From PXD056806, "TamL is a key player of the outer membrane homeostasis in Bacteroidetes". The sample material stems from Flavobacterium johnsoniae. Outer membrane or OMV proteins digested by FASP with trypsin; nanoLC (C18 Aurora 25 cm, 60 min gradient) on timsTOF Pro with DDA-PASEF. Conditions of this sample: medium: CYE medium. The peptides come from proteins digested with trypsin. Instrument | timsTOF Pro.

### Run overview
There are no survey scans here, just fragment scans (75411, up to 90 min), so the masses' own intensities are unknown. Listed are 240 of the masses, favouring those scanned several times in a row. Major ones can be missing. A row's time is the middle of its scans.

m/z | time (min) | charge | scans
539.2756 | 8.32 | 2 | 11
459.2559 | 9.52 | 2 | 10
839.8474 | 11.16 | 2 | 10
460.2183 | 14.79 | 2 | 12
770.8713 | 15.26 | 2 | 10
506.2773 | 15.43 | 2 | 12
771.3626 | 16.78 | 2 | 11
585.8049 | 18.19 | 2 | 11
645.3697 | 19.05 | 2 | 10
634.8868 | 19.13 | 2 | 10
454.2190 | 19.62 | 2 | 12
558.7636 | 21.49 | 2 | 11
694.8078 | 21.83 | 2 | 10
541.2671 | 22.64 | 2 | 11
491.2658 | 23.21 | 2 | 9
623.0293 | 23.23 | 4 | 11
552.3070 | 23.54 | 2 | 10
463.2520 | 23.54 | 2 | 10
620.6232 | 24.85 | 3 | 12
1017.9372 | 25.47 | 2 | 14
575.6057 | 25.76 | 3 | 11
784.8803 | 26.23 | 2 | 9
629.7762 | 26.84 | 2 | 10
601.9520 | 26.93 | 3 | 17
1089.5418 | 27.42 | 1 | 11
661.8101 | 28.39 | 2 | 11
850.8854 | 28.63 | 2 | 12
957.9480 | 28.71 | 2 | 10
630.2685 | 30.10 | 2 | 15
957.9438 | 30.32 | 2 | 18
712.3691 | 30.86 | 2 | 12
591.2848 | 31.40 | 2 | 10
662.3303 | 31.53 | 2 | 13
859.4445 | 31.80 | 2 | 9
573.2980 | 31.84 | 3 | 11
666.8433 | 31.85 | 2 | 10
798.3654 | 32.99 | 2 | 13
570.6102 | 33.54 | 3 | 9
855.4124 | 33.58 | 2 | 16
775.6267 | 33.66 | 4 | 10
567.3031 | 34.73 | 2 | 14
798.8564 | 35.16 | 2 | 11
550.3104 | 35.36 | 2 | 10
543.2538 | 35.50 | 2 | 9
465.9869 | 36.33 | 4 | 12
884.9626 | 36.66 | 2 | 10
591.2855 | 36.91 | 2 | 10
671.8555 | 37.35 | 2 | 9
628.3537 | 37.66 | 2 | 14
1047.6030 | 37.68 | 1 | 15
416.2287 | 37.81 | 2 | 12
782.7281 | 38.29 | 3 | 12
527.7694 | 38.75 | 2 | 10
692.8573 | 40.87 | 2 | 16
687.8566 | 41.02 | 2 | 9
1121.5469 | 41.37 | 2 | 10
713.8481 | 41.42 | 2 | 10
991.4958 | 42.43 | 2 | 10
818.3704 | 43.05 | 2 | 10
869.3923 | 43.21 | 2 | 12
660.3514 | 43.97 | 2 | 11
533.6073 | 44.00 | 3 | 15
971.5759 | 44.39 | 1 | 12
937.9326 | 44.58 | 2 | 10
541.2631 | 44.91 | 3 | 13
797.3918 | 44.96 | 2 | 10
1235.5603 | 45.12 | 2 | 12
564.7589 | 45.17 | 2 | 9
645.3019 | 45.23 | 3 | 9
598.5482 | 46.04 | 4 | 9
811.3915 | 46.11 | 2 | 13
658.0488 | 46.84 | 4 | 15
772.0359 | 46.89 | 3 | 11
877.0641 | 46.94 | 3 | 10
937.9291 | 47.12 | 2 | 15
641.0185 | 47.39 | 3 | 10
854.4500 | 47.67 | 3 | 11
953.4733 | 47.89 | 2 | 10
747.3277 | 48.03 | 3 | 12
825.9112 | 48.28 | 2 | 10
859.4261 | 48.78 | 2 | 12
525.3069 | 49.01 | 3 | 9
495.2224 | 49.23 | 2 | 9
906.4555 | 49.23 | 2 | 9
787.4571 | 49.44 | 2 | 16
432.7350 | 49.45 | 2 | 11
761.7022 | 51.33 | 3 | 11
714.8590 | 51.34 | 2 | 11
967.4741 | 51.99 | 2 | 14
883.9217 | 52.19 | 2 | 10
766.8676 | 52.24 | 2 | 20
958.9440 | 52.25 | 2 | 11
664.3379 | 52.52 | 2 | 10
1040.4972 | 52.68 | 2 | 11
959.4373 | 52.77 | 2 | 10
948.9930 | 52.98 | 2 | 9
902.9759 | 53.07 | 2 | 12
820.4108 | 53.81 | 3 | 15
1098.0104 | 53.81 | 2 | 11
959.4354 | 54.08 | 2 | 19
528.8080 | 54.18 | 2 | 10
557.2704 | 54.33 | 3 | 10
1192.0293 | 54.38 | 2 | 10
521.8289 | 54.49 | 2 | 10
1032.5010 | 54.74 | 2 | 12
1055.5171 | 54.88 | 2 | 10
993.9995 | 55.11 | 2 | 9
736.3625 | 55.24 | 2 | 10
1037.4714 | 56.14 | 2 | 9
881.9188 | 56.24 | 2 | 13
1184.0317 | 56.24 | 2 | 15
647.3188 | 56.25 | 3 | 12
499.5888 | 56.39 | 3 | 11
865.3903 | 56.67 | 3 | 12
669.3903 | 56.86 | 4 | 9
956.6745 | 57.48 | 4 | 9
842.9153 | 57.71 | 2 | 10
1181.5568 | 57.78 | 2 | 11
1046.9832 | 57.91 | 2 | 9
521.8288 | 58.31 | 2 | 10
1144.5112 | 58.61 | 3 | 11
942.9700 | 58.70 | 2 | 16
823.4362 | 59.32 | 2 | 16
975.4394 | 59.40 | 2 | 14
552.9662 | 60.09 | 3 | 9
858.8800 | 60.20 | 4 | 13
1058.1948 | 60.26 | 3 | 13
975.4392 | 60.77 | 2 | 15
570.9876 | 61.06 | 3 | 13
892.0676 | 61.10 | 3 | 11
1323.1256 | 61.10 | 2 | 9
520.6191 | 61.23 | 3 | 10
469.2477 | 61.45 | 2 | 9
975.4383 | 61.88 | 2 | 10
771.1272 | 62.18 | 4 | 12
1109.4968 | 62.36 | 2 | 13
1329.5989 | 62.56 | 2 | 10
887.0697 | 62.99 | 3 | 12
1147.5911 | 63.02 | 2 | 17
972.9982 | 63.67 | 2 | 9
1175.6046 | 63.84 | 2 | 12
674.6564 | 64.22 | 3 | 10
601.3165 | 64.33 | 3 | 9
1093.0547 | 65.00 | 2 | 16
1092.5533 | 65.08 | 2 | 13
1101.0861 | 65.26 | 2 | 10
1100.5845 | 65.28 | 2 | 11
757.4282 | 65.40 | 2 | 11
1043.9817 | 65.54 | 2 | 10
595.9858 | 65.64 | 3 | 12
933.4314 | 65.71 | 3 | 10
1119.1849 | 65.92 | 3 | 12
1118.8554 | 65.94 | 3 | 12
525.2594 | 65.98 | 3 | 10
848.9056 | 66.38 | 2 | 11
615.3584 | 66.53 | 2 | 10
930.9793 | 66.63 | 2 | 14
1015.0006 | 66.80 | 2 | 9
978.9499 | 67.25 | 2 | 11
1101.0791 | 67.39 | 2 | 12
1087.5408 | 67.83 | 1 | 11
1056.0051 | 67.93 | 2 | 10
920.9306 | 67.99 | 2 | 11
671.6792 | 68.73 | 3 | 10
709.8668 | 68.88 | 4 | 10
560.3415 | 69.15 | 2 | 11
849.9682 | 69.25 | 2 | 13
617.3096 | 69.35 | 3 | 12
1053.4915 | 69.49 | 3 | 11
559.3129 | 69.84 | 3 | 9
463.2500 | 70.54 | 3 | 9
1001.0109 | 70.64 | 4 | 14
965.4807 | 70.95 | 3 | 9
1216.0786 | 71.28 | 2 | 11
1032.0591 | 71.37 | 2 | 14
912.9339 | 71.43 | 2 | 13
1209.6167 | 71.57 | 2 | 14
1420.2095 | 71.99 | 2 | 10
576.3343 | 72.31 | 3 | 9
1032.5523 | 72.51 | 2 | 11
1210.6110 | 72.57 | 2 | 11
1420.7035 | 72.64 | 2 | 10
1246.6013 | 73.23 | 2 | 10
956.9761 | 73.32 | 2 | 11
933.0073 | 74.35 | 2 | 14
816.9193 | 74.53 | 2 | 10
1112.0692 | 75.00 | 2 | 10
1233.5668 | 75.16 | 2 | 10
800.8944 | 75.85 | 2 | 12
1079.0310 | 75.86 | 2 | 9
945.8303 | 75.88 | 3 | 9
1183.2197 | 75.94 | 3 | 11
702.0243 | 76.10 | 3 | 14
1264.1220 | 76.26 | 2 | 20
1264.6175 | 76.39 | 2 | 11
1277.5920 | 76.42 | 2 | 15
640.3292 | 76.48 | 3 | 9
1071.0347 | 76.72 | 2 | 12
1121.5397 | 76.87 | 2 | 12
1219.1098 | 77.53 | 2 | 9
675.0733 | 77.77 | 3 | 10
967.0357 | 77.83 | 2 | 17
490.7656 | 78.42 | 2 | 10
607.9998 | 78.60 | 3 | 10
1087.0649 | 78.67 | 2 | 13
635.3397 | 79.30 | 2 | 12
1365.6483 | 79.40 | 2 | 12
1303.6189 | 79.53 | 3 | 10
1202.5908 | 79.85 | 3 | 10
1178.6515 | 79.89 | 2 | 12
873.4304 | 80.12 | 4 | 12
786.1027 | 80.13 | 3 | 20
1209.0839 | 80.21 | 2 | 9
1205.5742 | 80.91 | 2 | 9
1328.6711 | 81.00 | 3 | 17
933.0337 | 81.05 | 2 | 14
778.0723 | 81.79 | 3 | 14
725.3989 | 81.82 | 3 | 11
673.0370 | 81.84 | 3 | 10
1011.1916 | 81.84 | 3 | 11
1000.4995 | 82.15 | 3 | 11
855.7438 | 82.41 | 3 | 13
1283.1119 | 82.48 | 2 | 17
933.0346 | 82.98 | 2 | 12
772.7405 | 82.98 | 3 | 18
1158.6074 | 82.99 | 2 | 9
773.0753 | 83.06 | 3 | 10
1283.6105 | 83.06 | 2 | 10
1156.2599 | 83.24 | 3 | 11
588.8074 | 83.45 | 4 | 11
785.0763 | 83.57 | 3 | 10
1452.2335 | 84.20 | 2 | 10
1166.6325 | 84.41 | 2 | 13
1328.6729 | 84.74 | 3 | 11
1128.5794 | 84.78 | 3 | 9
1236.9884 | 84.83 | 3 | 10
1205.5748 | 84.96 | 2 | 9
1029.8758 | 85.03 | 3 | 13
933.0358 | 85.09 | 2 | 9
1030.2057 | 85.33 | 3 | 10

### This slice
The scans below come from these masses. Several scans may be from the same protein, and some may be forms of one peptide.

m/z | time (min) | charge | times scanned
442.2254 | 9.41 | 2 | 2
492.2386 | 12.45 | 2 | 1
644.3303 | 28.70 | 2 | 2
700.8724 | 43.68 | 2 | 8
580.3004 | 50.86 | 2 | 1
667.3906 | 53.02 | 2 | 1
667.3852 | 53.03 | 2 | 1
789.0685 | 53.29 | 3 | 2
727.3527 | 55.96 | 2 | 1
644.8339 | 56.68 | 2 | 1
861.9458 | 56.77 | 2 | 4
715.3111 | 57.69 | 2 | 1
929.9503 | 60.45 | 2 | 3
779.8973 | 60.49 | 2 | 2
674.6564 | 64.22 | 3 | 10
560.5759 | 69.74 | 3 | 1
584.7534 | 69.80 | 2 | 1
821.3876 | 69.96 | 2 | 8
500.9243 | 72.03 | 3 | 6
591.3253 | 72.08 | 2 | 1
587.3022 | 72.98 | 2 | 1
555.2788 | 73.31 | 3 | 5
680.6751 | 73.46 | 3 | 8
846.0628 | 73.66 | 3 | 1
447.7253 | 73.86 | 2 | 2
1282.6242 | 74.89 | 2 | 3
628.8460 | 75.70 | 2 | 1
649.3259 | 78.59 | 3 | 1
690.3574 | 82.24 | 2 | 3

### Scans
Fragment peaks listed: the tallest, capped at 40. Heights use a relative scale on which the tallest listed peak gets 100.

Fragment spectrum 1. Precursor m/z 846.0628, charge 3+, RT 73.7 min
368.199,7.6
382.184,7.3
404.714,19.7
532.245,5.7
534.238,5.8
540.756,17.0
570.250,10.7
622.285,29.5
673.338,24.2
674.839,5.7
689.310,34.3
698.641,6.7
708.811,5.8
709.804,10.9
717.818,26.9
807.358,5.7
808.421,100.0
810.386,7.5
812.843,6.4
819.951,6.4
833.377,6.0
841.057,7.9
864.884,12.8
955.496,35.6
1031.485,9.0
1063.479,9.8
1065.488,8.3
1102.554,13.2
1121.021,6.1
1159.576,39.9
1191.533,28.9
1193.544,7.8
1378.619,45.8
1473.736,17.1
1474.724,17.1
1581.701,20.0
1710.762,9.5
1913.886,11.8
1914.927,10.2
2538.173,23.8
Ion assignments: y8 808.421; y8^2+ 404.714; y9 +F 955.496; y10 +F 1102.554; y11 +G 1159.576; y12^2+ +W 673.338; y13 +Q 1473.736; y17 1914.927; y18^2+ +F 1031.485; b6 622.285; b10 1063.479; b10^2+ 532.245; b11 +Q 1191.533; b12^2+ +W 689.310; b13^2+ +G 717.818; b14 +F 1581.701; b15^2+ +F 864.884; b13-H2O^2+ 708.811; b15-H2O 1710.762; PTNEQ internal 570.250
Call: DGSSKFPTNEQWGFFPSASVGYK (fairly confident)
From: SusC-like TonB-dependent receptor (Fjoh_4814, A5FAF5)

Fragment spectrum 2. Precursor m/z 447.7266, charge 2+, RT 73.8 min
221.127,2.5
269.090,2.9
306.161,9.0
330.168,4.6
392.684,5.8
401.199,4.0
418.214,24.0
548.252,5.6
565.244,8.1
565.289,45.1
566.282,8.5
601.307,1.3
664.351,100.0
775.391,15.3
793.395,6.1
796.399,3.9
Ion assignments: y3 +WGR 418.214; y4 +F 565.289; y5 +V 664.351; y6 +E 793.395; b3 +TEV 330.168; y3-NH3 401.199; y4-NH3 548.252; y6-H2O 775.391
Call: TEVFWGR (confident)
From: SusC-like TonB-dependent receptor (Fjoh_4814, A5FAF5)

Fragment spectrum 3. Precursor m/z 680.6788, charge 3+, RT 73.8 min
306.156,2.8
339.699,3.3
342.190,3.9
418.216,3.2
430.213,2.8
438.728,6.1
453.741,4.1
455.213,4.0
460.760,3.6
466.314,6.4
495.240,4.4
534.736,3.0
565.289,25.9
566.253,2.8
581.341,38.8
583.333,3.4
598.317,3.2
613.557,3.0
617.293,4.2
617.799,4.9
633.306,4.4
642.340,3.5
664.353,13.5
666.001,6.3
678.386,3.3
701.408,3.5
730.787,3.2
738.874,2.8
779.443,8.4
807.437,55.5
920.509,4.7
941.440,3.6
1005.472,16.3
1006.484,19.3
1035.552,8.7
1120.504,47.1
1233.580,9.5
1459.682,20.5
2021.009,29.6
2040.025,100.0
Compared with scan 2, this peptide measures about 1145.58 Da heavier. Shared peaks include scan 2's y3, y4 and y5.
Ion assignments: y3 +WGR 418.216; y4 +F 565.289; y5 +V 664.353; y7^2+ +T[-18.0106]E 438.728; y8 +E 1005.472; y9 +D 1120.504; y10 +I 1233.580; y10^2+ 617.293; y12 +PE 1459.682; b4 466.314; b5 +D 581.341; b6 +P 678.386; b6^2+ 339.699; b7 +E 807.437; b8 +I 920.509; b8^2+ 460.760; b9 +D 1035.552; y7-NH3^2+ 430.213; a7 779.443; p 2040.025; DPEI internal 455.213; y10^2+ isotope 617.799; y8 isotope 1006.484
Call: RLPVDPEIDET[-18.0106]EVFWGR (tentative) or RLPVDPEIDETE[-18.0106]VFWGR (doubtful) or RLPVDPEIDE[-18.0106]TEVFWGR (doubtful)
The peaks do not settle the modification site.
From: SusC-like TonB-dependent receptor (Fjoh_4814, A5FAF5)

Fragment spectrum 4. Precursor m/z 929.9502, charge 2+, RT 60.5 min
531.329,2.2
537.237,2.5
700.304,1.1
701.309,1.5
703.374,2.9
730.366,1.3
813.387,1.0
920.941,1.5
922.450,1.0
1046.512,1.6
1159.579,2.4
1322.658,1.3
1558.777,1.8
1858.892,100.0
Ion assignments: y5 531.329; y7 +GD 703.374; y10 +DLD 1046.512; y11 +L 1159.579; y12 +Y 1322.658; y13^2+ +H 730.366; y14 +V 1558.777; b6 537.237; b7 +Y 700.304; b8 +L 813.387; p-H2O^2+ 920.941; p 1858.892
Call: GAGDVHYLDLDGDGVISR (fairly confident)
From: SusC-like TonB-dependent receptor (Fjoh_4814, A5FAF5)

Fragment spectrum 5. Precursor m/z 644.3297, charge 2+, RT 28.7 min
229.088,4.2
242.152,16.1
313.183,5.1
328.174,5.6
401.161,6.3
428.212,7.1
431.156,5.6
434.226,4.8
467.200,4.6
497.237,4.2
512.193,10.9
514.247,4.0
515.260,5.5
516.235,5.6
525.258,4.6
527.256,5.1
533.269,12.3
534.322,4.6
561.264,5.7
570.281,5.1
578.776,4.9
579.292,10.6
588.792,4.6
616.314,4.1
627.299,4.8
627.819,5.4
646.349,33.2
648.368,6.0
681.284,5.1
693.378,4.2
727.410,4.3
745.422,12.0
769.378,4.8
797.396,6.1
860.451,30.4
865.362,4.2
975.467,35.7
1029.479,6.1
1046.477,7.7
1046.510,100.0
Ion assignments: y5 533.269; y6 +I 646.349; y7 +V 745.422; y8 +D 860.451; y9 +D 975.467; y10 +A 1046.510; b2 +LQ 242.152; b3 +A 313.183; b4 +D 428.212; y5-H2O 515.260; y5-NH3 516.235; y7-H2O 727.410; y10-NH3 1029.479; y11-H2O^2+ 578.776
Call: LQADDVITNNGK (confident)
From: SusC-like TonB-dependent receptor (Fjoh_4814, A5FAF5)

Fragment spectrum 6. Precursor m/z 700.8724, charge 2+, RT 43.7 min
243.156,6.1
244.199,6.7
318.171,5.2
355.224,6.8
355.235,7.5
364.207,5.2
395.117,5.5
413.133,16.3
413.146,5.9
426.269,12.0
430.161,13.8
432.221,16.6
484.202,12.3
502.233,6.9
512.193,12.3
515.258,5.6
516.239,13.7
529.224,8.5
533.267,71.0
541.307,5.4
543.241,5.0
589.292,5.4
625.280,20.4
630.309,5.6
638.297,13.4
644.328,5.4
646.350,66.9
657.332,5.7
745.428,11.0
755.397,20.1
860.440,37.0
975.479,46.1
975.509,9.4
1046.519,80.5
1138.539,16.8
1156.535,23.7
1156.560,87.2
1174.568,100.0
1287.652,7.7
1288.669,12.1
Against scan 5, this peptide measures about 113.09 Da heavier. The peaks in common include that scan's y5, y6, y7, y8, y9 and y10. Moved by the same mass: scan 5's b2 to 355.235 (b3 here), b3 to 426.269 (b4 here), b4 to 541.307 (b5 here).
Ion assignments: y3 +NGK 318.171; y4 +N 432.221; y5 +T 533.267; y6 +I 646.350; y7 +V 745.428; y8 +D 860.440; y9 +D 975.479; y10 +A 1046.519; y11 +Q 1174.568; y12 +L 1287.652; y12^2+ 644.328; b3 +LLQ 355.235; b4 +A 426.269; b5 +D 541.307; b7 +DV 755.397; y5-H2O 515.258; y5-NH3 516.239; y7-H2O^2+ 364.207; y11-H2O 1156.560
Call: LLQADDVITNNGK (confident)
From: SusC-like TonB-dependent receptor (Fjoh_4814, A5FAF5)

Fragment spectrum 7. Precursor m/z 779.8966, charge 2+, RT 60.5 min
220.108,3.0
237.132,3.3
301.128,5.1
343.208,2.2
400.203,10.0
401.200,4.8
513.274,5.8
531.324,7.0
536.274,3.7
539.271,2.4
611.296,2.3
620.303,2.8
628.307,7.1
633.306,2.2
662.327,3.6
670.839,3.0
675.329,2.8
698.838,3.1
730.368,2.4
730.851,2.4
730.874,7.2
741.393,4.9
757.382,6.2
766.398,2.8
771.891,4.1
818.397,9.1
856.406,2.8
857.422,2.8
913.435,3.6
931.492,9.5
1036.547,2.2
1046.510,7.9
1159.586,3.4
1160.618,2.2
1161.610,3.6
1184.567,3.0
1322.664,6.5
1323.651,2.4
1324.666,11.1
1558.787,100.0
Compared with scan 4, the neutral mass is about 300.11 Da lighter. Recurring here: scan 4's y5, y10, y11, y12 and y13^2+. Shifted by that mass: that scan's b6 to 237.132 (b2 here), b7 to 400.203 (b3 here), b8 to 513.274 (b4 here).
Ion assignments: y5 531.324; y8 +DGD 818.397; y9 +L 931.492; y10 +D 1046.510; y11 +L 1159.586; y12 +Y 1322.664; y13^2+ +H 730.368; b2 +VH 237.132; b3 +Y 400.203; b4 +L 513.274; b5 +D 628.307; b6 +L 741.393; b7 +D 856.406; b8 +G 913.435; b11 +DGV 1184.567; p 1558.787
Call: VHYLDLDGDGVISR (confident)
From: SusC-like TonB-dependent receptor (Fjoh_4814, A5FAF5)

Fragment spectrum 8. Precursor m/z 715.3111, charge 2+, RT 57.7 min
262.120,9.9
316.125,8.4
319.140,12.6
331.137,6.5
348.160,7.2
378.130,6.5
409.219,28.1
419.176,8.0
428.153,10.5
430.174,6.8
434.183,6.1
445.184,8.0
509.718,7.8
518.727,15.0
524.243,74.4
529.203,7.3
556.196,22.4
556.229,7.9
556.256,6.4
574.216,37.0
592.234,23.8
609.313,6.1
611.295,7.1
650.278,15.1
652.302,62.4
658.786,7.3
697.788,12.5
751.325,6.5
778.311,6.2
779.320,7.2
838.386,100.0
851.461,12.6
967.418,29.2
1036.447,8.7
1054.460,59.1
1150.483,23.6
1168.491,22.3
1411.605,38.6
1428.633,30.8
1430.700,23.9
Ion assignments: y3 +FSR 409.219; y4 +D 524.243; y5 +Q 652.302; y6 +W 838.386; y7 +E 967.418; y8 +S 1054.460; b3 +GGF 262.120; b6 +NSE 592.234; b7 +W 778.311; b10 +QDF 1168.491; y8-H2O 1036.447; y8-H2O^2+ 518.727; y9-H2O 1150.483; b5-H2O 445.184; b6-H2O 574.216; GFN internal 319.140; WQD internal 430.174
Call: GGFNSEWQDFSR (confident)
From: SusC-like TonB-dependent receptor (Fjoh_4814, A5FAF5)

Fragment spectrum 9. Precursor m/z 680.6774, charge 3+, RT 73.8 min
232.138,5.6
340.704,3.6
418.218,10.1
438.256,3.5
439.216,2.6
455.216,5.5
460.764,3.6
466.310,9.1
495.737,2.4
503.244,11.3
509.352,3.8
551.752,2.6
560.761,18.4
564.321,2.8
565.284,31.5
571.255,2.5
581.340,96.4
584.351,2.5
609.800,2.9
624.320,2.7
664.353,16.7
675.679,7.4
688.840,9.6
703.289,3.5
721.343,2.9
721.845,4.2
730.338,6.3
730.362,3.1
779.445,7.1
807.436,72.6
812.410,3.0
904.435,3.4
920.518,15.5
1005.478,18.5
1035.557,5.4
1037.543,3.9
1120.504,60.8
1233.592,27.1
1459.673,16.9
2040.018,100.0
Relative to scan 2, this peptide measures about 1145.57 Da heavier. Shared peaks include scan 2's y3, y4 and y5.
Ion assignments: y2 +GR 232.138; y3 +W 418.218; y4 +F 565.284; y5 +V 664.353; y8 +ET[-18.0106]E 1005.478; y8^2+ 503.244; y9 +D 1120.504; y9^2+ 560.761; y10 +I 1233.592; y12 +PE 1459.673; y12^2+ 730.338; b4 466.310; b5 +D 581.340; b7 +PE 807.436; b8 +I 920.518; b8^2+ 460.764; b9 +D 1035.557; b11^2+ +ET[-18.0106] 624.320; b12^2+ +E 688.840; y9-H2O^2+ 551.752; y12-H2O^2+ 721.343; y12-NH3^2+ 721.845; b5-NH3 564.321; a7 779.445; p 2040.018; DPEI internal 455.216
Call: RLPVDPEIDET[-18.0106]EVFWGR (tentative) or RLPVDPEIDE[-18.0106]TEVFWGR (doubtful)
The peaks do not settle the modification site.
From: SusC-like TonB-dependent receptor (Fjoh_4814, A5FAF5)

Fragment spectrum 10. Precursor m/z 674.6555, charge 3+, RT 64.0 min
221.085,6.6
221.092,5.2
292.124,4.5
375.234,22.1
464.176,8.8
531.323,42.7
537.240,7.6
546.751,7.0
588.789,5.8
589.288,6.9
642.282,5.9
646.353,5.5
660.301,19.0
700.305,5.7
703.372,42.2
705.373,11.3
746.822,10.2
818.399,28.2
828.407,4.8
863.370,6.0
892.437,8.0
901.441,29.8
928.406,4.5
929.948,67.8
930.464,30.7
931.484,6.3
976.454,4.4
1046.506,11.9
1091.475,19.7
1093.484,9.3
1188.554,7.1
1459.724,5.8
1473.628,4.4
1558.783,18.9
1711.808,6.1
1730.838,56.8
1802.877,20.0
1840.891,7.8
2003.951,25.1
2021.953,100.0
Compared with scan 4, the neutral mass is about 163.06 Da heavier. Shared peaks include scan 4's y5, y7, y10 and y14. Moved by the same mass: scan 4's b6 to 700.305 (b7 here), b7 to 863.370 (b8 here), b8 to 976.454 (b9 here).
Ion assignments: y3 +ISR 375.234; y5 +GV 531.323; y6 +D 646.353; y7 +G 703.372; y8 +D 818.399; y9 +L 931.484; y10 +D 1046.506; y13 +HYL 1459.724; y14 +V 1558.783; y16 +GD 1730.838; y17^2+ +A 901.441; y18^2+ +G 929.948; b2 +YG 221.092; b3 +A 292.124; b5 +GD 464.176; b7 +VH 700.305; b8 +Y 863.370; b9 +L 976.454; b10 +D 1091.475; b12^2+ +LD 660.301; y15-H2O^2+ 828.407; y17-H2O^2+ 892.437; y18-H2O 1840.891; b10-H2O^2+ 537.240; b14-H2O 1473.628; p 2021.953
Call: YGAGDVHYLDLDGDGVISR (confident)
From: SusC-like TonB-dependent receptor (Fjoh_4814, A5FAF5)

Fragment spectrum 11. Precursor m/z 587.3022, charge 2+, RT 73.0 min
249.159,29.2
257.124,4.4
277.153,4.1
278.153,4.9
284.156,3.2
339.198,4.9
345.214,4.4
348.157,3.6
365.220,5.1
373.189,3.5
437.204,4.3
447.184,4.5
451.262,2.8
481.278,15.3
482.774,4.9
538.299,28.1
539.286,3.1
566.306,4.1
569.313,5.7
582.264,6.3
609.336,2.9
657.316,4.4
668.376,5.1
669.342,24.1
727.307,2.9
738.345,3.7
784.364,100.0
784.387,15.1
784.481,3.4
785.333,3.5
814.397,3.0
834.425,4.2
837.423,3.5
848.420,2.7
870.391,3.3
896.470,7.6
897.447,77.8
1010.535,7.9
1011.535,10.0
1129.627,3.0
Ion assignments: y3 +YLR 451.262; y4 +S 538.299; y5 +M 669.342; y6 +D 784.364; y7 +L 897.447; y8 +L 1010.535; b2 +YL 277.153; a2 249.159; y8 isotope 1011.535
Call: YLLDMSYLR (confident)
From: SusC-like TonB-dependent receptor (Fjoh_4814, A5FAF5) (or a close relative)

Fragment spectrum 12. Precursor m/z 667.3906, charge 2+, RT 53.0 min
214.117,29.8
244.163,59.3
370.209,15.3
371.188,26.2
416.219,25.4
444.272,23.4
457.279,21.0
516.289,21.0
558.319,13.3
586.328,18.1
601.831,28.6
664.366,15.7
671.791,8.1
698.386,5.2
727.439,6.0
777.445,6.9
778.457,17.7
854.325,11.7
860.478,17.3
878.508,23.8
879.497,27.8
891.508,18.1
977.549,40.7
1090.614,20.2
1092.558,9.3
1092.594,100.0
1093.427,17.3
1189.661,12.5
Ion assignments: y2 +PK 244.163; y6 664.366; y7 +L 777.445; y8 +T 878.508; y10 +N[+0.9840]V 1092.594; b7 727.439; b9 +YS 977.549; b10 +L 1090.614; y8-H2O 860.478; y11-H2O^2+ 601.831
Call: LKN[+0.9840]VTLGYSLPK (fairly confident)
From: SusC-like TonB-dependent receptor (Fjoh_4814, A5FAF5)

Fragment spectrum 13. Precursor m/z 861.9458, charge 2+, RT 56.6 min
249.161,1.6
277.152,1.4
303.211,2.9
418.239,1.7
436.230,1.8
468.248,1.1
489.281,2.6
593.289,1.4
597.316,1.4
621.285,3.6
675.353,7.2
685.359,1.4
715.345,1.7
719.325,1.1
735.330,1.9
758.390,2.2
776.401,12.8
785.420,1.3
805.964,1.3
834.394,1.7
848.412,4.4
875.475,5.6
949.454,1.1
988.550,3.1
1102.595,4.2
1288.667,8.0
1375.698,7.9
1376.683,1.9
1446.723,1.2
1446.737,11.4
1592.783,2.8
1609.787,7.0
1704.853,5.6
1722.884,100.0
Ion assignments: y2 +KR 303.211; y3 +D 418.239; y4 +A 489.281; y5 +W 675.353; y6 +T 776.401; y7 +V 875.475; y8 +L 988.550; y9 +N 1102.595; y11 +GE 1288.667; y12 +S 1375.698; y13 +A 1446.737; y14 +Y 1609.787; b2 +IY 277.152; b6 621.285; b7 +N 735.330; b8 +L 848.412; y6-H2O 758.390; y13-NH3^2+ 715.345; y14-NH3 1592.783; a2 249.161; a6 593.289
Call: IYASGENLVTWADKR (confident)
From: SusC-like TonB-dependent receptor (Fjoh_4814, A5FAF5)

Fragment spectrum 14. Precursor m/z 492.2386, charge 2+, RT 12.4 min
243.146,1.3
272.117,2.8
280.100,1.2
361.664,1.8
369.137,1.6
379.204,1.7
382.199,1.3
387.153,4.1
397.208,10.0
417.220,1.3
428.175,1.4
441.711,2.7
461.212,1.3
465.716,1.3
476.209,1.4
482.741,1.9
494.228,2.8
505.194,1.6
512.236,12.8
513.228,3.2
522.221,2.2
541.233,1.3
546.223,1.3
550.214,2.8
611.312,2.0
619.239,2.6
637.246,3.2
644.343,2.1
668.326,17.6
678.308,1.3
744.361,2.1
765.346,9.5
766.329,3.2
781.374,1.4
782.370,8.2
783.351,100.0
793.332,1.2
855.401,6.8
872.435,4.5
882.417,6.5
Ion assignments: y3 +YSK 397.208; y4 +D 512.236; y6 +GV 668.326; y7 +N[+0.9840] 783.351; y8 +V 882.417; y8^2+ 441.711; y4-H2O 494.228; y7-H2O 765.346; y7-NH3 766.329; N[+0.9840]GVD internal 387.153
Call: TVN[+0.9840]GVDYSK (confident)
From: SusC-like TonB-dependent receptor (Fjoh_4814, A5FAF5)

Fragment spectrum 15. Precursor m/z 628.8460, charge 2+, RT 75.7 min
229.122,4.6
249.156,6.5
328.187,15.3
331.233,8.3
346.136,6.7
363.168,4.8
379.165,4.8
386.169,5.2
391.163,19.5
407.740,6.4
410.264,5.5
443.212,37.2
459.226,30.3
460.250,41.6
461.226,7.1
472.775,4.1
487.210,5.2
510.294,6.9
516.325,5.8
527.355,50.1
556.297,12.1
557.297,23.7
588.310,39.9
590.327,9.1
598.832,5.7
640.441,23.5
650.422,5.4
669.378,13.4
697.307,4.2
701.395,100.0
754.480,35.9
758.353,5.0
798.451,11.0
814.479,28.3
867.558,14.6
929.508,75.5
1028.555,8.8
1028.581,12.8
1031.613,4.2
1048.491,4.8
Ion assignments: y4 460.250; y5 +Q 588.310; y6 +L 701.395; y7 +I 814.479; y7^2+ 407.740; y8 +D 929.508; y9 +V 1028.581; b2 +DL 229.122; b3 +V 328.187; b4 +D 443.212; b5 +I 556.297; b6 +L 669.378
Call: DLVDILQGEVR (confident)
From: Ribosome-binding factor A (rbfA, A5FL10)

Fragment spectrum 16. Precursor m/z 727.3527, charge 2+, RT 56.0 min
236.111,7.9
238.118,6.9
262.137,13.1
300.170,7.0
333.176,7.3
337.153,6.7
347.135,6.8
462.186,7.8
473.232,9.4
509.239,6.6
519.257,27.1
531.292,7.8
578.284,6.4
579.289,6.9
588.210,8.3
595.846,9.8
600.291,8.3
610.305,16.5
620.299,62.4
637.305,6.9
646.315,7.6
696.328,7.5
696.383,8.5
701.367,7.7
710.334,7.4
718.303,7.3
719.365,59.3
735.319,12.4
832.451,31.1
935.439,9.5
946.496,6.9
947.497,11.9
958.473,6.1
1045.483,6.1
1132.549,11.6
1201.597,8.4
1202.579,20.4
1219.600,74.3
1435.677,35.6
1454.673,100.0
Ion assignments: y2 +DK 262.137; y3 +A 333.176; y4 +W 519.257; y5 +T 620.299; y6 +V 719.365; y7 +L 832.451; y8 +N 946.496; y10 +GE 1132.549; y11 +S 1219.600; y11^2+ 610.305; b7 735.319; b9 +VT 935.439; y6-H2O 701.367; y11-H2O 1201.597; y11-NH3 1202.579; y12-NH3^2+ 637.305; b7-NH3 718.303
Call: YASGENLVTWADK (confident)
From: SusC-like TonB-dependent receptor (Fjoh_4814, A5FAF5)

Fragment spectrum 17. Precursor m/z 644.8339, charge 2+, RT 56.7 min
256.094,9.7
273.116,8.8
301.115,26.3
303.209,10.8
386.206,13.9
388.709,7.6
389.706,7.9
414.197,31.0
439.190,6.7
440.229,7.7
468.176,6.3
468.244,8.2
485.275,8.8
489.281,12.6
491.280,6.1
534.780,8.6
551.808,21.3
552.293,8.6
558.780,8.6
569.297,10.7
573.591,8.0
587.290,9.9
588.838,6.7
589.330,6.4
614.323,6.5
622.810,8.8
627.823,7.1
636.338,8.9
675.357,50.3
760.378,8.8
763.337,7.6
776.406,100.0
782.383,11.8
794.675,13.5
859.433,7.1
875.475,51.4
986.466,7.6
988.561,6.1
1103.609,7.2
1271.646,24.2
Compared with scan 13, the neutral mass is about 434.22 Da lighter. Recurring here: scan 13's y2, y4, y5, y6, y7 and y8. Shifted by that mass: scan 13's b7 to 301.115 (b3 here), b8 to 414.197 (b4 here).
Ion assignments: y2 +KR 303.209; y4 +AD 489.281; y5 +W 675.357; y6 +T 776.406; y6^2+ 388.709; y7 +V 875.475; y8 +L 988.561; y9^2+ +N 551.808; b3 +GEN 301.115; b4 +L 414.197; b6 +VT 614.323; b9 +WAD 986.466; b7-H2O 782.383; a3 273.116; a4 386.206
Call: GENLVTWADKR (confident)
From: SusC-like TonB-dependent receptor (Fjoh_4814, A5FAF5)

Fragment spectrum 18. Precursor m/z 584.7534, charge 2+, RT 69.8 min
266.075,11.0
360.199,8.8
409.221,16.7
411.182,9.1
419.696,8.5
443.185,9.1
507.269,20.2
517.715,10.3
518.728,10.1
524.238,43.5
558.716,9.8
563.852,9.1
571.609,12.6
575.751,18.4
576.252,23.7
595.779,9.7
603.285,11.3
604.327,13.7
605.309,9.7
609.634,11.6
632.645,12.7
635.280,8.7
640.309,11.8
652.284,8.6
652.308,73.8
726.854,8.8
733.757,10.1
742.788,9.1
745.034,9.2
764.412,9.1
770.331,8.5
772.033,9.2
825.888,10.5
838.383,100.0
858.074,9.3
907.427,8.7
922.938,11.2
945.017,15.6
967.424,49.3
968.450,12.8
Compared with scan 8, the neutral mass is about 261.12 Da lighter. The peaks in common include scan 8's y3, y4, y5, y6 and y7.
Ion assignments: y3 +FSR 409.221; y4 +D 524.238; y5 +Q 652.308; y6 +W 838.383; y6^2+ 419.696; y7 +E 967.424; y5-NH3 635.280; y6-NH3^2+ 411.182; y8-H2O^2+ 518.728; p-H2O^2+ 575.751; p-NH3^2+ 576.252
Call: NSEWQDFSR (confident)
From: SusC-like TonB-dependent receptor (Fjoh_4814, A5FAF5)

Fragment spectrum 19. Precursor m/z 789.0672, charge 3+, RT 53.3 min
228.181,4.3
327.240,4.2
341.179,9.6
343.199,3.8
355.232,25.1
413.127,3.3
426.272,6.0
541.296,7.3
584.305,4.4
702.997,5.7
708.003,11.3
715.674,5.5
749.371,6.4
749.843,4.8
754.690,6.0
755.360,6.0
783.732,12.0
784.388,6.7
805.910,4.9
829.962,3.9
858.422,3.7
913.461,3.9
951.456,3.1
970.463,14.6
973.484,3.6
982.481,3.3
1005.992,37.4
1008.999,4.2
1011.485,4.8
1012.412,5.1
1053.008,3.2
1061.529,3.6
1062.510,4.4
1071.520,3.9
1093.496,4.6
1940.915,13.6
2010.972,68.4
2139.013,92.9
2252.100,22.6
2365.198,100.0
Against scan 6, the neutral mass is about 964.45 Da heavier. Shared peaks include that scan's b3, b4 and b5. Shifted by that mass: scan 6's y10 to 2010.972 (y19 here), y11 to 2139.013 (y20 here), y12 to 2252.100 (y21 here).
Ion assignments: y9 982.481; y11^2+ +GK 584.305; y14^2+ +TNN[+0.9840] 749.371; y15^2+ +I 805.910; y18^2+ +DDV 970.463; y19 +A 2010.972; y19^2+ 1005.992; y20 +Q 2139.013; y21 +L 2252.100; b3 +LLQ 355.232; b4 +A 426.272; b5 +D 541.296; a3 327.240; p 2365.198
Call: LLQADDVITNN[+0.9840]GKTVNGVDYSK (leaning) or LLQADDVITN[+0.9840]NGKTVNGVDYSK (doubtful)
The peaks do not settle the modification site.
From: SusC-like TonB-dependent receptor (Fjoh_4814, A5FAF5)

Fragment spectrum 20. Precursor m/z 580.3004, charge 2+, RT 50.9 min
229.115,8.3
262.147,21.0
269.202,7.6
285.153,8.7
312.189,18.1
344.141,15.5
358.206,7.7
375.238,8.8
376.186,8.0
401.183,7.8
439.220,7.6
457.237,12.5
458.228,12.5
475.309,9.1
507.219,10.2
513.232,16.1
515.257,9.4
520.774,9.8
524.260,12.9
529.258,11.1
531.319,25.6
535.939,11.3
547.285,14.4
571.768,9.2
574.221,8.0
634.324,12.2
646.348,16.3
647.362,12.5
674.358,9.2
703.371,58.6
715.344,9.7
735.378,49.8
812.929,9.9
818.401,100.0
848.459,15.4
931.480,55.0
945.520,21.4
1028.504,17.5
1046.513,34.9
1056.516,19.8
Relative to scan 7, this peptide measures about 399.19 Da lighter. Recurring here: scan 7's y5, y8, y9 and y10. Shifted by that mass: scan 7's b5 to 229.115 (b2 here).
Ion assignments: y2 +SR 262.147; y3 +I 375.238; y5 +GV 531.319; y6 +D 646.348; y7 +G 703.371; y8 +D 818.401; y9 +L 931.480; y10 +D 1046.513; b2 +LD 229.115; b4 +LD 457.237; y3-NH3 358.206; y8-NH3^2+ 401.183; y10-H2O 1028.504; b4-H2O 439.220; DLD internal 344.141
Call: LDLDGDGVISR (confident)
From: SusC-like TonB-dependent receptor (Fjoh_4814, A5FAF5)

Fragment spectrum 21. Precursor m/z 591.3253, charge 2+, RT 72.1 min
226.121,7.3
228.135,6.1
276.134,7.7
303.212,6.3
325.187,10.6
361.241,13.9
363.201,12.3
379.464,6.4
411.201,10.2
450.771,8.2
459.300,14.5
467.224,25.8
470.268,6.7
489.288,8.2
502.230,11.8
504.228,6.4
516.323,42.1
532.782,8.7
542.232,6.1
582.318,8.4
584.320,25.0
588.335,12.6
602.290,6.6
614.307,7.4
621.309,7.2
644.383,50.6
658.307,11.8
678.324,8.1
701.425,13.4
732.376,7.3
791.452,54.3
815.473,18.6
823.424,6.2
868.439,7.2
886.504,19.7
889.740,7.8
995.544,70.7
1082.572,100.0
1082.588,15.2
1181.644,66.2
Ion assignments: y2 +KR 303.212; y4 +VG 459.300; y5 +G 516.323; y6 +Q 644.383; y7 +F 791.452; y9 +GF 995.544; y10 +S 1082.572; y10-H2O^2+ 532.782; b3-H2O 226.121; p-H2O^2+ 582.318; p 1181.644; FQ internal 276.134
Call: VSGFFQGVGKR (confident)
From: SusC-like TonB-dependent receptor (Fjoh_4814, A5FAF5)

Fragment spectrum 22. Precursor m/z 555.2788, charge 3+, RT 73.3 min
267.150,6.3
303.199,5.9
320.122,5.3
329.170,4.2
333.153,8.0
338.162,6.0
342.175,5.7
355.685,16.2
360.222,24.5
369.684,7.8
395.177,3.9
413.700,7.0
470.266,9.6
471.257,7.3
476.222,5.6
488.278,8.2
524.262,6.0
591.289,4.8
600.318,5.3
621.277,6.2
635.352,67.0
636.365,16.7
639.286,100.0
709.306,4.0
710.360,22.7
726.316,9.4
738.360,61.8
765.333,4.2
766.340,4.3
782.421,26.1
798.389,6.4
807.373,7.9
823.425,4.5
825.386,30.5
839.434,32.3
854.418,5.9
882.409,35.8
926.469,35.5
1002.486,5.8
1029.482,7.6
Ion assignments: y3 +VGK 303.199; y4 +G 360.222; y5 +Q 488.278; y6 +F 635.352; y7 +F 782.421; y8 +G 839.434; y9 +S 926.469; b4 524.262; b5 +D 639.286; b6 +V 738.360; b6^2+ 369.684; b7 +S 825.386; b8 +G 882.409; b9 +F 1029.482; y5-NH3 471.257; b5-H2O 621.277; b7-H2O 807.373; a6 710.360; a8 854.418; GFD internal 320.122; FQG internal 333.153; QGVG internal 342.175; RGFD internal 476.222
Call: YRGFDVSGFFQGVGK (confident)
From: SusC-like TonB-dependent receptor (Fjoh_4814, A5FAF5)

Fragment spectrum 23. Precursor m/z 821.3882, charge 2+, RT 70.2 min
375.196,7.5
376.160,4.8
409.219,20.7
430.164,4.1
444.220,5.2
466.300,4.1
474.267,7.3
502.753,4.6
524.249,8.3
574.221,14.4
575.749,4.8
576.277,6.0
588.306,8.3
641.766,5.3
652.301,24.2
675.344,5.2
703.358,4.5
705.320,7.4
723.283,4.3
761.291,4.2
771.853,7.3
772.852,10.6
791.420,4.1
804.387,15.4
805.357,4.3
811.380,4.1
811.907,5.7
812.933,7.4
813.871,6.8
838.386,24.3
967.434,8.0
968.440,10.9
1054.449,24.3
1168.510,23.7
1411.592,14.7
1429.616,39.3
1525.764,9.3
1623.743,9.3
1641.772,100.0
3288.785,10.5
Relative to scan 8, the neutral mass is about 212.15 Da heavier. The peaks in common include that scan's y3, y4, y5, y6, y7 and y8. Shifted by that mass: scan 8's b3 to 474.267 (b5 here), b6 to 804.387 (b8 here).
Ion assignments: y3 +FSR 409.219; y4 +D 524.249; y5 +Q 652.301; y6 +W 838.386; y7 +E 967.434; y8 +S 1054.449; y9 +N 1168.510; y12 +GGF 1429.616; y13^2+ +L 771.853; b5 474.267; b6 +N 588.306; b7 +S 675.344; b8 +E 804.387; y9-H2O^2+ 575.749; y12-H2O 1411.592; p 1641.772; GGFN internal 376.160
Call: VLGGFNSEWQDFSR (confident)
From: SusC-like TonB-dependent receptor (Fjoh_4814, A5FAF5)

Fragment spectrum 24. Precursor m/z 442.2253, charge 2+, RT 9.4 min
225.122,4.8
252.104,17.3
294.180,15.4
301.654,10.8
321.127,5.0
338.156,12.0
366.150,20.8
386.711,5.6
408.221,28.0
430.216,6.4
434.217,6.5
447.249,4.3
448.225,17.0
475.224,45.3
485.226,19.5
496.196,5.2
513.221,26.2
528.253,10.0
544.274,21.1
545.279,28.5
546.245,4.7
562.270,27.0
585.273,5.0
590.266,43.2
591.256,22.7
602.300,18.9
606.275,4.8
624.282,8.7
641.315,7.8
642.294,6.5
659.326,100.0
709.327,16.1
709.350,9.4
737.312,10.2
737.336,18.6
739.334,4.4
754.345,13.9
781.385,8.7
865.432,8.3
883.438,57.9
Ion assignments: y2 +FK 294.180; y3 +N 408.221; y4 +H 545.279; y5 +G 602.300; y5^2+ 301.654; y6 +G 659.326; y7^2+ +L 386.711; b2 +[-17.0265]-QL 225.122; b6 590.266; b7 +F 737.336; y4-NH3 528.253; y5-NH3 585.273; y6-NH3 642.294; a6 562.270; p 883.438; GGHN internal 366.150
Call: [-17.0265]-QLGGHNFK (confident)
From: SusC-like TonB-dependent receptor (Fjoh_4814, A5FAF5)

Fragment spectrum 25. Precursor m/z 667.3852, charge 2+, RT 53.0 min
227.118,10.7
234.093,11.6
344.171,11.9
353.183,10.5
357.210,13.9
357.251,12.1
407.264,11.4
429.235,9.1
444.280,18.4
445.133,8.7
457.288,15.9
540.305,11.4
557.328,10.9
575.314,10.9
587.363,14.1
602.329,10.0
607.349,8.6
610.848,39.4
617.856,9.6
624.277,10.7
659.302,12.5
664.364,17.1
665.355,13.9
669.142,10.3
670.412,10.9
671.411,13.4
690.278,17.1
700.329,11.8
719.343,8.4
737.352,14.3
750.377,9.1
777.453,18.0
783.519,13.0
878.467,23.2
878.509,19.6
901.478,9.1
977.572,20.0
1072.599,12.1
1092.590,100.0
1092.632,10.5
Same precursor as scan 12 and at about the same time. Recurring here: that scan's y6, y7, y8 and y10.
Ion assignments: y3 +LPK 357.251; y4 +S 444.280; y5 +Y 607.349; y6 +G 664.364; y7 +L 777.453; y8 +T 878.509; y9 +V 977.572; y10 +N[+0.9840] 1092.590; y11^2+ +K 610.848; b3 +LKN[+0.9840] 357.210; b5 +VT 557.328; b6 +L 670.412; y11-NH3^2+ 602.329; b5-NH3 540.305; b10-H2O 1072.599; N[+0.9840]VTL internal 429.235
Call: LKN[+0.9840]VTLGYSLPK (confident)
From: SusC-like TonB-dependent receptor (Fjoh_4814, A5FAF5)

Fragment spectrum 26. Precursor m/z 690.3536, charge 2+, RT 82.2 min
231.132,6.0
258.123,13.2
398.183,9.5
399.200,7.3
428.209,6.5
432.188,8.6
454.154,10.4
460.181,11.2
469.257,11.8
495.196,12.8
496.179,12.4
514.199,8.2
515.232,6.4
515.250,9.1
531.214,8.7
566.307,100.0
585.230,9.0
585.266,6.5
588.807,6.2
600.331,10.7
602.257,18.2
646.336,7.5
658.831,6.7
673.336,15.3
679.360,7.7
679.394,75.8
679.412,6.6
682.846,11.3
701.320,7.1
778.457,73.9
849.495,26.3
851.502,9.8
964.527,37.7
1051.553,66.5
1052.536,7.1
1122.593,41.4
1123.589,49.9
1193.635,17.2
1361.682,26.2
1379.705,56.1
Ion assignments: y3 +FFR 469.257; y4 +P 566.307; y5 +L 679.394; y6 +V 778.457; y7 +A 849.495; y8 +D 964.527; y9 +S 1051.553; y10 +A 1122.593; y11 +A 1193.635; b2 +WA 258.123; b5 +ASD 531.214; b6 +A 602.257; b7 +V 701.320; y11-NH3^2+ 588.807; b4-H2O 398.183; p 1379.705; y10 isotope 1123.589
Call: WAASDAVLPFFR (fairly confident)
From: SusC-like TonB-dependent receptor (Fjoh_4814, A5FAF5)

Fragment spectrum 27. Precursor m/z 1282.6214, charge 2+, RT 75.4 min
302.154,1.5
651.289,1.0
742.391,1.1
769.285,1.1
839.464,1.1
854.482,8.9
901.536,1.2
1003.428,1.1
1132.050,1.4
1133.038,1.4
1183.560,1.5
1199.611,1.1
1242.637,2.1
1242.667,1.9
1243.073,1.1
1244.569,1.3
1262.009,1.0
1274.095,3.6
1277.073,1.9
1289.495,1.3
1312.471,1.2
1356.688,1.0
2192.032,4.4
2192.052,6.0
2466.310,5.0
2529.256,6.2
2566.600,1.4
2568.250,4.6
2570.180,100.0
Ion assignments: y22 2192.032; y23^2+ +A 1132.050; b3 +GML 302.154; b9 854.482; b13 1242.667; p-NH3^2+ 1274.095
Call: GMLAPGITLPGSFGQSAAQTN[+0.9840]SGNMR (doubtful) or GMLAPGITLPGSFGQSAAQTNSGN[+0.9840]MR (doubtful) or GMLAPGITLPGSFGQSAAQ[+0.9840]TNSGNMR (doubtful) or GMLAPGITLPGSFGQ[+0.9840]SAAQTNSGNMR (doubtful)
The peaks do not settle the modification site.
From: SusC-like TonB-dependent receptor (Fjoh_4814, A5FAF5), if the peptide is right

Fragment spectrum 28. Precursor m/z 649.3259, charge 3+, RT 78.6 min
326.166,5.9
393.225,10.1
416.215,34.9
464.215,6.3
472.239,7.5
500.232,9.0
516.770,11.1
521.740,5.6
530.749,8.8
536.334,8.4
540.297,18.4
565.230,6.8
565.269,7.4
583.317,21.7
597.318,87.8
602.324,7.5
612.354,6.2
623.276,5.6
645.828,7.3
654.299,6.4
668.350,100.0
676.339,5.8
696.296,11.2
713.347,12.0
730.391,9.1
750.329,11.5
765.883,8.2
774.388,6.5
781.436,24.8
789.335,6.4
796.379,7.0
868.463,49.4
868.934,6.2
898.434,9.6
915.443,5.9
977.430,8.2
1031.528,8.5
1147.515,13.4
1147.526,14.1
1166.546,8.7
Ion assignments: y3 +FAR 393.225; y4 +F 540.297; y5 +G 597.318; y6 +A 668.350; y7 +I 781.436; y8 +S 868.463; y9 +Y 1031.528; y14^2+ 765.883; b4 416.215; b7 +PAE 713.347; b9 +TT 915.443; y6-NH3^2+ 326.166; b8-H2O 796.379; b11-H2O 1147.526; PAETT internal 500.232
Call: TSLNPAETTYSIAGFFAR (confident)
From: SusC-like TonB-dependent receptor (Fjoh_4814, A5FAF5)

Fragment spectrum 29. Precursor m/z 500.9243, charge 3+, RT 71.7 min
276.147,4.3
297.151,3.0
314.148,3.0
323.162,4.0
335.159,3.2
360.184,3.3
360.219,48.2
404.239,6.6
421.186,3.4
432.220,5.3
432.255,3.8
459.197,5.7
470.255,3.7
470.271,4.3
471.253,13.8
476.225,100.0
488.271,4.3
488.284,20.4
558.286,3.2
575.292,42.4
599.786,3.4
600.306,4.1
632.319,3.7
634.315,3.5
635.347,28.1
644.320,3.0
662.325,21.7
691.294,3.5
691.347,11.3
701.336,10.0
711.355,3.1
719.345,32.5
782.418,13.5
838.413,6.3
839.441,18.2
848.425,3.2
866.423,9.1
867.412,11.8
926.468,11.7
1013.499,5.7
Relative to scan 22, this peptide measures about 163.06 Da lighter. The peaks in common include that scan's y4, y5, y6, y7, y8 and y9. Moved by the same mass: that scan's b5 to 476.225 (b4 here), b6 to 575.292 (b5 here), b7 to 662.325 (b6 here), b8 to 719.345 (b7 here), b9 to 866.423 (b8 here).
Ion assignments: y4 360.219; y5 +Q 488.284; y6 +F 635.347; y7 +F 782.418; y8 +G 839.441; y9 +S 926.468; y12^2+ +FDV 644.320; b4 476.225; b5 +V 575.292; b6 +S 662.325; b7 +G 719.345; b8 +F 866.423; b11^2+ +FQG 599.786; y5-NH3 471.253; b4-NH3 459.197; b7-H2O 701.336; a7 691.347; FQGV internal 432.220
Call: RGFDVSGFFQGVGK (confident)
From: SusC-like TonB-dependent receptor (Fjoh_4814, A5FAF5)

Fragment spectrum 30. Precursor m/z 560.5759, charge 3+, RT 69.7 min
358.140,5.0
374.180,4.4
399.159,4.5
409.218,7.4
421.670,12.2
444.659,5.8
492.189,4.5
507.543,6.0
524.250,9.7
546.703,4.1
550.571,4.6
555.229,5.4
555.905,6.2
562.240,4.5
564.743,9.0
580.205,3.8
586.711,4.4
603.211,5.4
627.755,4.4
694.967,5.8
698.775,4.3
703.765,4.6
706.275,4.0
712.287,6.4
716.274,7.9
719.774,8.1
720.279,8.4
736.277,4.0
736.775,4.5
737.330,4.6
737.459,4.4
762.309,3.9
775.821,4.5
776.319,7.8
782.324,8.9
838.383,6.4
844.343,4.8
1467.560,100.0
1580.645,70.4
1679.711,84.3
Ion assignments: y3 +FSR 409.218; y4 +D 524.250; y6 +WQ 838.383; y8^2+ +SE[+37.9469] 546.703; y12 1467.560; y13 +L 1580.645; p 1679.711
Call: VLGGFNSEWQDFSR with a calcium ion in place of two protons (+37.947 Da); the site is not settled (tentative)
From: SusC-like TonB-dependent receptor (Fjoh_4814, A5FAF5), if the peptide is right

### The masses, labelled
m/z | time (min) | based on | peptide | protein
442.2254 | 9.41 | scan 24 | [-17.0265]-QLGGHNFK | SusC-like TonB-dependent receptor (A5FAF5)
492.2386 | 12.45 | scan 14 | TVN[+0.9840]GVDYSK | SusC-like TonB-dependent receptor (A5FAF5)
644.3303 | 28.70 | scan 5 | LQADDVITNNGK | SusC-like TonB-dependent receptor (A5FAF5)
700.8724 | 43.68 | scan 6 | LLQADDVITNNGK | SusC-like TonB-dependent receptor (A5FAF5)
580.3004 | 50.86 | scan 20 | LDLDGDGVISR | SusC-like TonB-dependent receptor (A5FAF5)
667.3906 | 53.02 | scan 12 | LKN[+0.9840]VTLGYSLPK | SusC-like TonB-dependent receptor (A5FAF5)
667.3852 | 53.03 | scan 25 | LKN[+0.9840]VTLGYSLPK | SusC-like TonB-dependent receptor (A5FAF5)
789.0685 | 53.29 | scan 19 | LLQADDVITNN[+0.9840]GKTVNGVDYSK (site uncertain) | SusC-like TonB-dependent receptor (A5FAF5)
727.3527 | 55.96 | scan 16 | YASGENLVTWADK | SusC-like TonB-dependent receptor (A5FAF5)
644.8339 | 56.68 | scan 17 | GENLVTWADKR | SusC-like TonB-dependent receptor (A5FAF5)
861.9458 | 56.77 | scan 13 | IYASGENLVTWADKR | SusC-like TonB-dependent receptor (A5FAF5)
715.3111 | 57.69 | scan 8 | GGFNSEWQDFSR | SusC-like TonB-dependent receptor (A5FAF5)
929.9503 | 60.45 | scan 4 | GAGDVHYLDLDGDGVISR | SusC-like TonB-dependent receptor (A5FAF5)
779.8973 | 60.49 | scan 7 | VHYLDLDGDGVISR | SusC-like TonB-dependent receptor (A5FAF5)
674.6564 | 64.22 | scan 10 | YGAGDVHYLDLDGDGVISR | SusC-like TonB-dependent receptor (A5FAF5)
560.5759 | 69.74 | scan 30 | VLGGFNSEWQDFSR with a calcium ion in place of two protons (+37.947 Da) (unlocalised) (only a guess) | SusC-like TonB-dependent receptor (A5FAF5), if the peptide is right
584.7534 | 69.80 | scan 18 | NSEWQDFSR | SusC-like TonB-dependent receptor (A5FAF5)
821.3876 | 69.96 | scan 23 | VLGGFNSEWQDFSR | SusC-like TonB-dependent receptor (A5FAF5)
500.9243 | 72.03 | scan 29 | RGFDVSGFFQGVGK | SusC-like TonB-dependent receptor (A5FAF5)
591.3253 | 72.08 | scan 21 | VSGFFQGVGKR | SusC-like TonB-dependent receptor (A5FAF5)
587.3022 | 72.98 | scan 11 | YLLDMSYLR | SusC-like TonB-dependent receptor (A5FAF5) (or a close relative)
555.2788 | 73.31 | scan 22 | YRGFDVSGFFQGVGK | SusC-like TonB-dependent receptor (A5FAF5)
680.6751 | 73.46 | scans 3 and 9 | RLPVDPEIDET[-18.0106]EVFWGR (site uncertain) | SusC-like TonB-dependent receptor (A5FAF5)
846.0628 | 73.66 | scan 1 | DGSSKFPTNEQWGFFPSASVGYK | SusC-like TonB-dependent receptor (A5FAF5)
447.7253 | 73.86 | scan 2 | TEVFWGR | SusC-like TonB-dependent receptor (A5FAF5)
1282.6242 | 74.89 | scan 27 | GMLAPGITLPGSFGQSAAQTN[+0.9840]SGNMR (only a guess) | SusC-like TonB-dependent receptor (A5FAF5), if the peptide is right
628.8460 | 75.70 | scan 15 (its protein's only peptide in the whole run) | DLVDILQGEVR | rbfA (rests on one peptide)
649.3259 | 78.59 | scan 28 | TSLNPAETTYSIAGFFAR | SusC-like TonB-dependent receptor (A5FAF5)
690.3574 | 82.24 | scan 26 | WAASDAVLPFFR | SusC-like TonB-dependent receptor (A5FAF5)

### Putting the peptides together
- Scans 1, 2, 3, 4, 5, 6, 7, 8, 9, 10, 11, 12, 13, 14, 16, 17, 18, 19, 20, 21, 22, 23, 24, 25, 26, 28 and 29: 25 peptides of SusC-like TonB-dependent receptor (Fjoh_4814, A5FAF5). These scans cover residues 554-575, 606-623, 641-663, 859-880, 888-906, 937-952, 955-966, 1016-1036 and 1049-1079 of its 1095 residues. 1 of the peptides could also come from a close relative. Scans 27 and 30 may belong here too.